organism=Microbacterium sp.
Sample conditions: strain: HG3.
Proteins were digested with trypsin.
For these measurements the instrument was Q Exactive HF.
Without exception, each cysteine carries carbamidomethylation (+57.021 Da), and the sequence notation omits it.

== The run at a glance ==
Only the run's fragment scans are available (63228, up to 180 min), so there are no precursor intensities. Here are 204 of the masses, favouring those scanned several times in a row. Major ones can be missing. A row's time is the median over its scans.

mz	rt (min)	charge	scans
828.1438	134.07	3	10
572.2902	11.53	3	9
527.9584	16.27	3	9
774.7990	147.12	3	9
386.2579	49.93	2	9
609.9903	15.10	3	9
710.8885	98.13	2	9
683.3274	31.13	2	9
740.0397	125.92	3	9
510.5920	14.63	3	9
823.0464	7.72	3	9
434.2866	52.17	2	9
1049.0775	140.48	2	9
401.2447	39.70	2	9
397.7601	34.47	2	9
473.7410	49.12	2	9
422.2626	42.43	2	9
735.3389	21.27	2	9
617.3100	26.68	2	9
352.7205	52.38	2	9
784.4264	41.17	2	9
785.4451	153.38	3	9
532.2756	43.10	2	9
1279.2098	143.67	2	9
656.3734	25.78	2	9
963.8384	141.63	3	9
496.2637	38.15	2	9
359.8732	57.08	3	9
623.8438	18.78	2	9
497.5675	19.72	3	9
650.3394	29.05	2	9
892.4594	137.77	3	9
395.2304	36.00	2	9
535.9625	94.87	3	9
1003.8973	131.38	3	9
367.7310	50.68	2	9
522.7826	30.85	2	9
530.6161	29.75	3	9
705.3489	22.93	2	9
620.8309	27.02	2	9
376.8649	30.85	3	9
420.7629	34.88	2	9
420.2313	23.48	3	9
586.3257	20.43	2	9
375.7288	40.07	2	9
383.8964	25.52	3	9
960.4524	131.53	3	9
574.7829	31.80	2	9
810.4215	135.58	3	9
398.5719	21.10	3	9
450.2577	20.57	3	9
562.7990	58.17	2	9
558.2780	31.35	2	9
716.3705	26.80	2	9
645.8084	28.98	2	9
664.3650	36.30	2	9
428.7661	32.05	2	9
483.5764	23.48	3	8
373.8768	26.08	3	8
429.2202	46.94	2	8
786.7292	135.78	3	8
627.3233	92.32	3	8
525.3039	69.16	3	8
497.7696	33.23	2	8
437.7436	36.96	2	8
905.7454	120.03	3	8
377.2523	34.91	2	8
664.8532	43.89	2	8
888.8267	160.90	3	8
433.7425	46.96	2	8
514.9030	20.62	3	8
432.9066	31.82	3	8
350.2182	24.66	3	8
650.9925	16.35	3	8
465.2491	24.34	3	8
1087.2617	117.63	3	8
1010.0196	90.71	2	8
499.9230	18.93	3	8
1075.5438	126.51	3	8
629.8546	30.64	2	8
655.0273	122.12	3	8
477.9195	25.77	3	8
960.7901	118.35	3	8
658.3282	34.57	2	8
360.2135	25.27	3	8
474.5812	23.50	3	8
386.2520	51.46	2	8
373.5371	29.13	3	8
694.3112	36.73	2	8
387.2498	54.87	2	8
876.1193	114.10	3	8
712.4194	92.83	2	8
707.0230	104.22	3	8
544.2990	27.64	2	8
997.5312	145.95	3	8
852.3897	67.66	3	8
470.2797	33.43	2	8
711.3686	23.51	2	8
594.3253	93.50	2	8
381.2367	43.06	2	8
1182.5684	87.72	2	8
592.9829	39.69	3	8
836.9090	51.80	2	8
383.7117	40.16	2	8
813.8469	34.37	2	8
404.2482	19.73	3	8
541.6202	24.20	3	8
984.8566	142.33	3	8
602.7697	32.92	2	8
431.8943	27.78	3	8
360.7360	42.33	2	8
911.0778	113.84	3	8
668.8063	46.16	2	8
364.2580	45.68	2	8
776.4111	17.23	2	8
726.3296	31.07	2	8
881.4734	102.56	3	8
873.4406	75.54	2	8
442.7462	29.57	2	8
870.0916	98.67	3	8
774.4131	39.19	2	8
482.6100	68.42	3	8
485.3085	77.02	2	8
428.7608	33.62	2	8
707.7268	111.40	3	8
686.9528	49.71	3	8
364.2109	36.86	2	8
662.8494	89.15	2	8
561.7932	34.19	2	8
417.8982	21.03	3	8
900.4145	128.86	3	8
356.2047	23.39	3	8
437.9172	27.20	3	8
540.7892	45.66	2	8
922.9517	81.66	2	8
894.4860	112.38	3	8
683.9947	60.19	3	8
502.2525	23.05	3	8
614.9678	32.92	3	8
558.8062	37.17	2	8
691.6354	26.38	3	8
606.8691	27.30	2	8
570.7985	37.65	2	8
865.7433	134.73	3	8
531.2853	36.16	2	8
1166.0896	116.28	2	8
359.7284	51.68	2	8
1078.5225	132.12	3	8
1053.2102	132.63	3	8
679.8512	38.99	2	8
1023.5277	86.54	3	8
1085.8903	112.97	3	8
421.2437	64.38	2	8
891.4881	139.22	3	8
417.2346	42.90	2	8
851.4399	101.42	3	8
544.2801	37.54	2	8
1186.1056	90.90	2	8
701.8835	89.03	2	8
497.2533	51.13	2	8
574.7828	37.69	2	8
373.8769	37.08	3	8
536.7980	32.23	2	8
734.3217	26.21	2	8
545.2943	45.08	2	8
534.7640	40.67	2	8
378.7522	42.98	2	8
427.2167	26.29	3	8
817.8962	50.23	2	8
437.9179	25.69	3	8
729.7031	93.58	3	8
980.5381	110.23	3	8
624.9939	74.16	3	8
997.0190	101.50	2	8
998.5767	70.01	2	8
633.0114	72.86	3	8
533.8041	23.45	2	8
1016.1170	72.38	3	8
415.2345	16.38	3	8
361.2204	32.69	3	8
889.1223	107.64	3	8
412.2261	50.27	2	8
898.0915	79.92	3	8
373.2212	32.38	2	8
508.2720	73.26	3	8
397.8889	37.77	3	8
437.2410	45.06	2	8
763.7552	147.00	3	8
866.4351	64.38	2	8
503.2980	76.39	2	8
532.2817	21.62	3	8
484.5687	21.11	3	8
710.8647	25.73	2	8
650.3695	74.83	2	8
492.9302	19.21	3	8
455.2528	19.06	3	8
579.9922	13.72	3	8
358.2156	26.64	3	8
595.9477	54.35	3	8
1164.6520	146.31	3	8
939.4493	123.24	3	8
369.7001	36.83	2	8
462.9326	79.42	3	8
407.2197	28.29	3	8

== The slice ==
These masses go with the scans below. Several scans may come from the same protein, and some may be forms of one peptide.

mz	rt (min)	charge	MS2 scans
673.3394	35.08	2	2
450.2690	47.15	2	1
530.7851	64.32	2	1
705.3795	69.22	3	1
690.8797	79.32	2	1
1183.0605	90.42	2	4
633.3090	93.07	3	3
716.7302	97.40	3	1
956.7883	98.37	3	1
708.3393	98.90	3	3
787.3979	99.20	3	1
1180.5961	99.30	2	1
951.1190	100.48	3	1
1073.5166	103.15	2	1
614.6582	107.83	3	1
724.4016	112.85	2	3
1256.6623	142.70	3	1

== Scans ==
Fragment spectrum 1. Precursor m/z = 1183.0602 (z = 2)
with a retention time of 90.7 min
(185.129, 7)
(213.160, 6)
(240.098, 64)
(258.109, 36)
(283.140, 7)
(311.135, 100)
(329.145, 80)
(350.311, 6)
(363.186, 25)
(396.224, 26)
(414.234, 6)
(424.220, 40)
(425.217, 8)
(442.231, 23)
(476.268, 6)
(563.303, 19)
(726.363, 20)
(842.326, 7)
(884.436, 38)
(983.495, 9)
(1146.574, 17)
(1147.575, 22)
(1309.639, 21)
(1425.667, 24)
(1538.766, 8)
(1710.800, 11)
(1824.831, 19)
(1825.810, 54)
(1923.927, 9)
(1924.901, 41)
Peak annotations: nothing assigned
Putative peptide: no peptide assigned
Some peaks fit a peptide that may have been co-isolated: EQAIVNGDIDYYVGTYSITDK (2+, m/z 1182.57): b2 258.109, b3 329.145, y3 363.186, b4 442.231, y4 476.268, y5 563.303, y6 726.363, y8 884.436, y10 1146.574, y11 1309.639

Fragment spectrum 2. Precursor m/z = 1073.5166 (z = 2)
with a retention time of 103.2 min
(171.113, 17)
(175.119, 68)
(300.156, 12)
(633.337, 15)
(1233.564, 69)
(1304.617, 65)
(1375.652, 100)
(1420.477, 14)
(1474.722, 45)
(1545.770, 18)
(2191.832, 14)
Peak annotations:
mz,ion
175.119,y1 +R
633.337,y5
1304.617,y12
1375.652,y13 +A
1474.722,y14 +V
1545.770,y15 +A
300.156,b3 +LAD
171.113,int(AV)
Putative peptide: LADTAEAVAAGADEIDMVIDR
Conf.: 0.90

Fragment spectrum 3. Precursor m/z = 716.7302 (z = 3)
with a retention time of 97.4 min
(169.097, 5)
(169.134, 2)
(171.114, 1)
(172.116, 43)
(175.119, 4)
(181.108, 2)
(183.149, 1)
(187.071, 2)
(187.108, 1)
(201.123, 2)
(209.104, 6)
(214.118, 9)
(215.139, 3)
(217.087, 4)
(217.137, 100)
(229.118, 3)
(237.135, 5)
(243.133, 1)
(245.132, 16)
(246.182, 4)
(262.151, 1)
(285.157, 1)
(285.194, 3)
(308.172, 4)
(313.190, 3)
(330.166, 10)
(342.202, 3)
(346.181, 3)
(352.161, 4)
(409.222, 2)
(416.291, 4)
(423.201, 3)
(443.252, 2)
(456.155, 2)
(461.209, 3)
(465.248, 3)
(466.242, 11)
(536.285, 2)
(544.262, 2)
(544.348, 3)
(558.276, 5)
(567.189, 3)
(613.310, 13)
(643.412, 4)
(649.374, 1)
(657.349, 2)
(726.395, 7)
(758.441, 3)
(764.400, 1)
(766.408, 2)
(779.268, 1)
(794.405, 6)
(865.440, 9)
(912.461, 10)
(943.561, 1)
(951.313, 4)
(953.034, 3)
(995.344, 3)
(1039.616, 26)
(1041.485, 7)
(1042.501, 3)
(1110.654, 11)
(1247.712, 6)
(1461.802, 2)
Peak annotations:
mz,ion
246.182,y2 +VK
416.291,y4 +GL
544.348,y5 +Q
643.412,y6 +V
758.441,y7 +D
1039.616,y10 +PAI
1110.654,y11 +A
1247.712,y12 +H
1461.802,y14 +DV
245.132,b2 +MI
346.181,b3 +T
461.209,b4 +D
217.137,a2
169.097,int(AP)
171.114,int(GL)
181.108,int(HA-CO)
201.123,int(DL-CO)
209.104,int(HA)
215.139,int(IT)
229.118,int(DL)
237.135,int(VH)
285.157,int(VQG)
308.172,int(VHA)
330.166,int(ITD)
342.202,int(DLI)
352.161,int(DVH)
423.201,int(DVHA)
443.252,int(ITDL)
465.248,int(IDVH)
Putative peptide: MITDLIDVHAPAIDVQGLVK
Conf.: 0.99

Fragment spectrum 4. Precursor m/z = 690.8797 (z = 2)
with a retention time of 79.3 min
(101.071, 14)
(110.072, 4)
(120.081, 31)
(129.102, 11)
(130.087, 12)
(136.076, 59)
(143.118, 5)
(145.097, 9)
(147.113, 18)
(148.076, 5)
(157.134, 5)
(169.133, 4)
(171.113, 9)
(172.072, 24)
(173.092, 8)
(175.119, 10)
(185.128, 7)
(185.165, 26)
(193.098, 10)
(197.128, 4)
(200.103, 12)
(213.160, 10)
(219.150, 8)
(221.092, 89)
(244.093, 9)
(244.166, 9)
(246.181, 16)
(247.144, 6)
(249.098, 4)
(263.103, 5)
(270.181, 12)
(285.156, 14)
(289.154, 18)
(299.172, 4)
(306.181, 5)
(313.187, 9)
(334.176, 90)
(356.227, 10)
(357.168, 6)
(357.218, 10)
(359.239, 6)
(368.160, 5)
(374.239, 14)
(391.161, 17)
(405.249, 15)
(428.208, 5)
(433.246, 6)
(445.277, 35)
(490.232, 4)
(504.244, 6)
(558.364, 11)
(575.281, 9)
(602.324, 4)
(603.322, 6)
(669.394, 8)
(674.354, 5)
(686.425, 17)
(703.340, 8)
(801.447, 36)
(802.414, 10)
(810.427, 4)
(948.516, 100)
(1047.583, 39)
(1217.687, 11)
Peak annotations:
mz,ion
147.113,y1 +K
246.181,y2 +V
374.239,y3 +Q
445.277,y4 +A
558.364,y5 +I
686.425,y6 +Q
801.447,y7 +D
948.516,y8 +F
1047.583,y9 +V
1217.687,y11 +GL
221.092,b2 +YG
334.176,b3 +L
433.246,b4 +V
129.102,y1-H2O
130.087,y1-NH3
356.227,y3-H2O
669.394,y6-NH3
193.098,a2
306.181,a3
405.249,a4
143.118,int(GL-CO)
157.134,int(IA-CO)
171.113,int(GL)
185.128,int(IA)
185.165,int(LV-CO)
200.103,int(AQ)
213.160,int(LV)
219.150,int(VF-CO)
244.093,int(DQ)
247.144,int(VF)
263.103,int(FD)
270.181,int(GLV)
299.172,int(AQV)
313.187,int(QIA)
391.161,int(FDQ)
490.232,int(VFDQ)
504.244,int(FDQI)
101.071,imm. Q
120.081,imm. F
136.076,imm. Y
Putative peptide: YGLVFDQIAQVK
Conf.: 0.99

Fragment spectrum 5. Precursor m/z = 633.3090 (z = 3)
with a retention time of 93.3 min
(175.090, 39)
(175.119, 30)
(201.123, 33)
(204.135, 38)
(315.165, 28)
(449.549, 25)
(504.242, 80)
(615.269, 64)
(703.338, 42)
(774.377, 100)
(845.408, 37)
Peak annotations:
mz,ion
204.135,y2 +GK
504.242,y5 +GDQ
703.338,y7 +AQ
774.377,y8 +A
845.408,y9 +A
315.165,y3-NH3
615.269,y6-NH3
175.090,a2
201.123,int(SL)
Putative peptide: MAFSLVQEFAAAQGDQGK
Conf.: 0.90

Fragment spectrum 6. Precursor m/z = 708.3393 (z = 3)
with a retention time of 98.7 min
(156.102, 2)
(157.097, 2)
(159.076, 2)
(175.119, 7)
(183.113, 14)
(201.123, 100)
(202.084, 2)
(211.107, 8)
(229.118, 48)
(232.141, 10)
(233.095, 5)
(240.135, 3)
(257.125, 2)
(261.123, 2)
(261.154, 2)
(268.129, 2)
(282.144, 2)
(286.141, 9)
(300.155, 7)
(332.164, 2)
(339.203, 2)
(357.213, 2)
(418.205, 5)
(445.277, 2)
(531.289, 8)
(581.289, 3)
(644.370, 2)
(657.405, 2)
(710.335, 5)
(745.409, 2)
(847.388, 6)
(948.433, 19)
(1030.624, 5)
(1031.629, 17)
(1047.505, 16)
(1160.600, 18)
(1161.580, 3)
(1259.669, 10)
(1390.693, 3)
Peak annotations:
mz,ion
175.119,y1 +R
581.289,y5
710.335,y6 +E
847.388,y7 +H
948.433,y8 +T
1047.505,y9 +V
1160.600,y10 +L
1259.669,y11 +V
1390.693,y12 +M
229.118,b2 +DL
300.155,b3 +A
211.107,b2-H2O
282.144,b3-H2O
201.123,a2
159.076,int(AS)
202.084,int(SGG)
233.095,int(MT)
332.164,int(TMV)
Putative peptide: DLASGGMTMVLVTHEMGFAR
Conf.: 0.99

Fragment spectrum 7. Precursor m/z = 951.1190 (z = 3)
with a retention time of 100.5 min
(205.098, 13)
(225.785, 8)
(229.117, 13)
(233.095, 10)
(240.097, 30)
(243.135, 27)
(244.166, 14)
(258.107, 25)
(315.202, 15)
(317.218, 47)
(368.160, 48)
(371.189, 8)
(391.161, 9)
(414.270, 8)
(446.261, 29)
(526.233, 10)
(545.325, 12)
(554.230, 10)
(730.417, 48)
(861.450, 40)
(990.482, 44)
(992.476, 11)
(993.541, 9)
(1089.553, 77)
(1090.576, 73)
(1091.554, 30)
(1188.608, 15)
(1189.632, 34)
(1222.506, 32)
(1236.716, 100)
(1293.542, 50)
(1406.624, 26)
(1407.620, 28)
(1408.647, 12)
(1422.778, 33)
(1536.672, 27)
Peak annotations:
mz,ion
317.218,y3 +GIK
446.261,y4 +E
545.325,y5 +V
861.450,y8 +MGQ
1089.553,y10 +VE
233.095,b2 +MT
1222.506,b11
1293.542,b12 +A
1406.624,b13 +L
205.098,a2
229.117,int(VE)
240.097,int(EQ-H2O)
243.135,int(LE)
258.107,int(EQ)
371.189,int(LEQ)
1407.620,b13 iso1
Putative peptide: MTTTSHFDSVDALEQVVEMGQVEGIK
Conf.: 0.90
Apparently also in the isolation window: FGYIDAPEGVDVILVAPK (2+, m/z 952.02): y2 244.166, y3 315.202, b3 368.160, y4 414.270, y12 1236.716, y14 1422.778

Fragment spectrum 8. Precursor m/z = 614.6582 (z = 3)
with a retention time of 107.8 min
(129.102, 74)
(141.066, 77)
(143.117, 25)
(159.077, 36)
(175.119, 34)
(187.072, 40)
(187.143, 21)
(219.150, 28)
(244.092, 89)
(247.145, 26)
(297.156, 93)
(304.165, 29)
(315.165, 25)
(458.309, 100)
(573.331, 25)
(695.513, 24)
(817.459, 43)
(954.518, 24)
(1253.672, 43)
Peak annotations:
mz,ion
175.119,y1 +R
458.309,y4 +IGI
573.331,y5 +D
817.459,y7 +MI
954.518,y8 +H
1253.672,y11 +GLE
187.072,b2 +AD
244.092,b3 +G
159.077,a2
219.150,int(VF-CO)
247.145,int(VF)
304.165,int(GVF)
Putative peptide: ADGVFVGLEHMIDIGIR
Conf.: 0.99

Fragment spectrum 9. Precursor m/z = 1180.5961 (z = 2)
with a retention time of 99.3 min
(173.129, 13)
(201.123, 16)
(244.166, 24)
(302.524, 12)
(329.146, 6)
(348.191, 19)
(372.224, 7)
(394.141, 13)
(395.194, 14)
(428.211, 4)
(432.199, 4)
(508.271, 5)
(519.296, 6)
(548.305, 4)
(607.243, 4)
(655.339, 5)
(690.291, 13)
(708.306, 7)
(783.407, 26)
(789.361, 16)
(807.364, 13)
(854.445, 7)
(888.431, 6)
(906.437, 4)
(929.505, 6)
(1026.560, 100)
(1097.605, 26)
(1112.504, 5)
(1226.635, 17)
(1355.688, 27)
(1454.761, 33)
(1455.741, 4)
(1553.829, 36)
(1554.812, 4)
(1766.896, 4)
Peak annotations:
mz,ion
244.166,y2 +PK
372.224,y4 +GA
519.296,y5 +F
929.505,y9
1026.560,y10 +P
1097.605,y11 +A
1226.635,y12 +E
1355.688,y13 +E
1454.761,y14 +V
1553.829,y15 +V
201.123,b2 +TV
348.191,b3 +F
708.306,b7
807.364,b8 +V
906.437,b9 +V
690.291,b7-H2O
789.361,b8-H2O
888.431,b9-H2O
173.129,a2
329.146,int(DGGV)
394.141,int(FMD)
395.194,int(EAPP)
Putative peptide: TVFMDGGVVVEEAPPAELFGAPK
Conf.: 0.99

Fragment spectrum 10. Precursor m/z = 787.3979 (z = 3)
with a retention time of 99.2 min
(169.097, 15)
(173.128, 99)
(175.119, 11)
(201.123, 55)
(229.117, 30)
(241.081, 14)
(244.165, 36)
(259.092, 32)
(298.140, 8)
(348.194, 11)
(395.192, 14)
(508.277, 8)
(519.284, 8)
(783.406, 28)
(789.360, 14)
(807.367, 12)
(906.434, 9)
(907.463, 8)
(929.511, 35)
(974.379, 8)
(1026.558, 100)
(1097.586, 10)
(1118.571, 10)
Same neutral mass as scan 9, at another charge and at about the same time. Shared peaks include scan 9's b3, b8, b9, y2, y5, y9, y10 and y11.
Peak annotations:
mz,ion
244.165,y2 +PK
519.284,y5 +FGA
929.511,y9
1026.558,y10 +P
1097.586,y11 +A
201.123,b2 +TV
348.194,b3 +F
807.367,b8
906.434,b9 +V
789.360,b8-H2O
173.128,a2
169.097,int(AP)
229.117,int(VE)
241.081,int(EE-H2O)
259.092,int(EE)
298.140,int(EAP)
395.192,int(EAPP)
508.277,int(PPAEL)
Putative peptide: TVFMDGGVVVEEAPPAELFGAPK
Conf.: 0.90

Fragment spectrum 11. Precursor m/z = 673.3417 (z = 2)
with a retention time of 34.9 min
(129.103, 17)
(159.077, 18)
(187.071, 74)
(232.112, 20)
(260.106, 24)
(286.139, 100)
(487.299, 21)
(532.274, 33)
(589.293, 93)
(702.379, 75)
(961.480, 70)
Peak annotations:
mz,ion
532.274,y6
589.293,y7 +G
702.379,y8 +I
961.480,y10 +CV
187.071,b2 +GE
286.139,b3 +V
129.103,y1-H2O
159.077,a2
232.112,int(VC-CO)
260.106,int(VC)
Putative peptide: GEVVCVIGPSGSGK
Conf.: 0.90

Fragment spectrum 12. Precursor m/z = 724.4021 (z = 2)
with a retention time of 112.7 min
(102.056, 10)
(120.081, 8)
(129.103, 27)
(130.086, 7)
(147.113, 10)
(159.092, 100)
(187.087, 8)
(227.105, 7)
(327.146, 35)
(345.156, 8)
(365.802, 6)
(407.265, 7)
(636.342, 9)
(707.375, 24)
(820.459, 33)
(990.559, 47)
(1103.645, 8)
Peak annotations:
mz,ion
147.113,y1 +K
407.265,y3 +FI
636.342,y6 +GGD
707.375,y7 +A
820.459,y8 +L
990.559,y10 +GI
1103.645,y11 +L
345.156,b3 +ASW
129.103,y1-H2O
130.086,y1-NH3
327.146,b3-H2O
120.081,imm. F
159.092,imm. W
Putative peptide: ASWLGILAGGDFIK
Conf.: 0.99

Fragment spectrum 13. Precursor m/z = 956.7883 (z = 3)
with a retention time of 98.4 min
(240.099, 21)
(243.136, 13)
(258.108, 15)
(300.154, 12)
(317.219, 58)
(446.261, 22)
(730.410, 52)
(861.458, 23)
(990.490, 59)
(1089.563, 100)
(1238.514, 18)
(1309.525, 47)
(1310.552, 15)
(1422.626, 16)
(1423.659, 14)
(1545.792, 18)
Peak annotations:
mz,ion
317.219,y3 +GIK
446.261,y4 +E
730.410,y7 +GQV
861.458,y8 +M
990.490,y9 +E
1089.563,y10 +V
1238.514,b11
1309.525,b12 +A
1422.626,b13 +L
240.099,int(EQ-H2O)
243.136,int(LE)
258.108,int(EQ)
300.154,int(DAL)
Putative peptide: M(+15.99)TTTSHFDSVDALEQVVEMGQVEGIK with an M+1 precursor
Conf.: 0.90

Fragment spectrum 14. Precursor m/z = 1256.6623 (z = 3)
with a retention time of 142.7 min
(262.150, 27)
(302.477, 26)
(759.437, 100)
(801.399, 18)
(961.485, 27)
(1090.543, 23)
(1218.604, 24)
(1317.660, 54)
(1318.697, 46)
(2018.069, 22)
Peak annotations:
mz,ion
262.150,y2 +SR
759.437,y7
961.485,y9 +SD
1090.543,y10 +E
1218.604,y11 +Q
1317.660,y12 +V
Putative peptide: ITSVEEIAALPLVGSDVTIGDVATVVQESDPVTSISR
Conf.: 0.60
Close rivals: another sequence or form (0.40)

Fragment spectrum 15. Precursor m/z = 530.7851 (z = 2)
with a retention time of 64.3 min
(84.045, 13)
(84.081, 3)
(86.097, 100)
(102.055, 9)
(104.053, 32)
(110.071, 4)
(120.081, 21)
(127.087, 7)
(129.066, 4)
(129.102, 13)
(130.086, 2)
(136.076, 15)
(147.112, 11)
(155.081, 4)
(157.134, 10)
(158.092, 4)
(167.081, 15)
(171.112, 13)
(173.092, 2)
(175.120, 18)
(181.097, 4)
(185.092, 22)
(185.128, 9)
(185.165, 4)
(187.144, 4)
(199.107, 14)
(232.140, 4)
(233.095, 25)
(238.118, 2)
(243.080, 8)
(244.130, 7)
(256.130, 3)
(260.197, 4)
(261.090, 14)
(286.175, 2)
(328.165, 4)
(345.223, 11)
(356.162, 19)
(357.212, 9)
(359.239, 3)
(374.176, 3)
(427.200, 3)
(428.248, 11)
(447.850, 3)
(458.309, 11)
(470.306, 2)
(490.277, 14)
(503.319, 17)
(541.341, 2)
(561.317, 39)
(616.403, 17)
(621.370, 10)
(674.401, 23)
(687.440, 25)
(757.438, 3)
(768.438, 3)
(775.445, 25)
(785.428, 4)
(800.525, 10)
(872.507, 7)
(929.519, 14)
Peak annotations:
mz,ion
175.120,y1 +R
359.239,y3 +LA
490.277,y4 +M
561.317,y5 +A
674.401,y6 +L
775.445,y7 +T
872.507,y8 +P
929.519,y9 +G
158.092,y1-NH3
757.438,y7-H2O
428.248,y8-NH3²⁺
127.087,int(GP-CO)
155.081,int(GP)
157.134,int(LA-CO)
171.112,int(PT-CO)
181.097,int(PT-H2O)
185.128,int(LA)
199.107,int(PT)
238.118,int(GPT-H2O)
256.130,int(GPT)
286.175,int(TLA)
86.097,imm. L/I
104.053,imm. M
Putative peptide: MGPTLAMLAR
Conf.: 0.99
Apparently also in the isolation window: EMLAITAAIK (2+, m/z 530.81): y1 147.112, y2 260.197, b2 261.090, b3 374.176, y5 503.319, y6 616.403, y7 687.440, y8 800.525

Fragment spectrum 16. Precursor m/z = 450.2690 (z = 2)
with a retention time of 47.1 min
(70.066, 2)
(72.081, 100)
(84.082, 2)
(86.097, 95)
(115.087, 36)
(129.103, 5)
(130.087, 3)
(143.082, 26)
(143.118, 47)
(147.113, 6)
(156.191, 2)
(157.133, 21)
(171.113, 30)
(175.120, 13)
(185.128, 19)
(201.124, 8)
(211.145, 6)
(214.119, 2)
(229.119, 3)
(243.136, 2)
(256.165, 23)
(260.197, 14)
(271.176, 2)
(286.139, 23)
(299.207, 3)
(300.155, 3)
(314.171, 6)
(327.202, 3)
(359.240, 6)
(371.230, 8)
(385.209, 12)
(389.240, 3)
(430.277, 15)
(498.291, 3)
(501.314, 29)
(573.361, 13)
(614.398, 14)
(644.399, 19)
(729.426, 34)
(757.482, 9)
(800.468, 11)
Peak annotations:
mz,ion
175.120,y1 +R
359.240,y3 +AL
430.277,y4 +A
501.314,y5 +A
614.398,y6 +L
729.426,y7 +D
800.468,y8 +A
171.113,b2 +VA
286.139,b3 +D
271.176,y2-NH3
143.118,a2
157.133,int(LA-CO)
185.128,int(LA)
201.124,int(DL-CO)
214.119,int(AAA)
229.119,int(DL)
300.155,int(ADL)
72.081,imm. V
86.097,imm. L/I
Putative peptide: VADLAAALR
Conf.: 0.99
Apparently also in the isolation window: AALAAIEIK (2+, m/z 450.28): b2 143.082, y1 147.113, b3 256.165, y2 260.197, b4 327.202, y3 389.240, y5 573.361, y6 644.399, y7 757.482

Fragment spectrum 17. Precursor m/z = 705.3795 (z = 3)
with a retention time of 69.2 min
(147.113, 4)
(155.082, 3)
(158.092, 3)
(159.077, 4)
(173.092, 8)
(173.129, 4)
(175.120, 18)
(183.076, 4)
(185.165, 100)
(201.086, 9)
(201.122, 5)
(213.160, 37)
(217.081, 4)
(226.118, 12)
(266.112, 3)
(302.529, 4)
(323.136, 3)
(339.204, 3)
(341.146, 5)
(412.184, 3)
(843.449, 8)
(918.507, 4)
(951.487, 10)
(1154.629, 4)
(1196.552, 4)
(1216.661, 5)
Peak annotations:
mz,ion
175.120,y1 +R
918.507,y8
843.449,y16²⁺
951.487,y18²⁺ +TD
213.160,b2 +IV
158.092,y1-NH3
1154.629,y10-NH3
185.165,a2
159.077,int(AS)
173.129,int(VT-CO)
201.122,int(VT)
217.081,int(TD)
Putative peptide: IVTDADAVASPRPDASLFLR
Conf.: 0.60
Close rivals: another sequence or form (0.40)

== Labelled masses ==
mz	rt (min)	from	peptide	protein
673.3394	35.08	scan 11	GEVVCVIGPSGSGK	Amino acid ABC transporter ATP-binding protein (A0ACD4B802)
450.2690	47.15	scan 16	VADLAAALR	-
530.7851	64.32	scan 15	MGPTLAMLAR	Epimerase (A0AAJ5VBJ7)
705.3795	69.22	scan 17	IVTDADAVASPRPDASLFLR (uncertain)	-
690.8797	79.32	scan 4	YGLVFDQIAQVK	deoC
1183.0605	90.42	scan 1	unknown	-
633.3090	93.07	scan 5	MAFSLVQEFAAAQGDQGK	-
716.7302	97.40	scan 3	MITDLIDVHAPAIDVQGLVK	Amino acid ABC transporter ATP-binding protein (A0ACD4B802)
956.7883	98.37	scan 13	M(+15.99)TTTSHFDSVDALEQVVEMGQVEGIK with an M+1 precursor	-
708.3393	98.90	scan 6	DLASGGMTMVLVTHEMGFAR	a variant or close relative of Amino acid ABC transporter ATP-binding protein (A0ACD4B802)
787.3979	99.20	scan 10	TVFMDGGVVVEEAPPAELFGAPK	-
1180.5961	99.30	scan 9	TVFMDGGVVVEEAPPAELFGAPK	-
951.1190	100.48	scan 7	MTTTSHFDSVDALEQVVEMGQVEGIK	-
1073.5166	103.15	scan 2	LADTAEAVAAGADEIDMVIDR	deoC
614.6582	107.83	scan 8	ADGVFVGLEHMIDIGIR	-
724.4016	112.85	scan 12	ASWLGILAGGDFIK	deoC
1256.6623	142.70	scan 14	ITSVEEIAALPLVGSDVTIGDVATVVQESDPVTSISR (uncertain)	-

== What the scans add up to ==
- Scans 2, 4 and 12: 3 peptides of Deoxyribose-phosphate aldolase (deoC, A0ACD4BAI1, Microbacterium maritypicum). These scans cover residues 150-170, 178-189 and 220-233 of its 333 residues.
- Scans 3, 6 and 11: 3 peptides of Amino acid ABC transporter ATP-binding protein (NMQ05_03680, A0ACD4B802, Microbacterium maritypicum) or of its close relatives.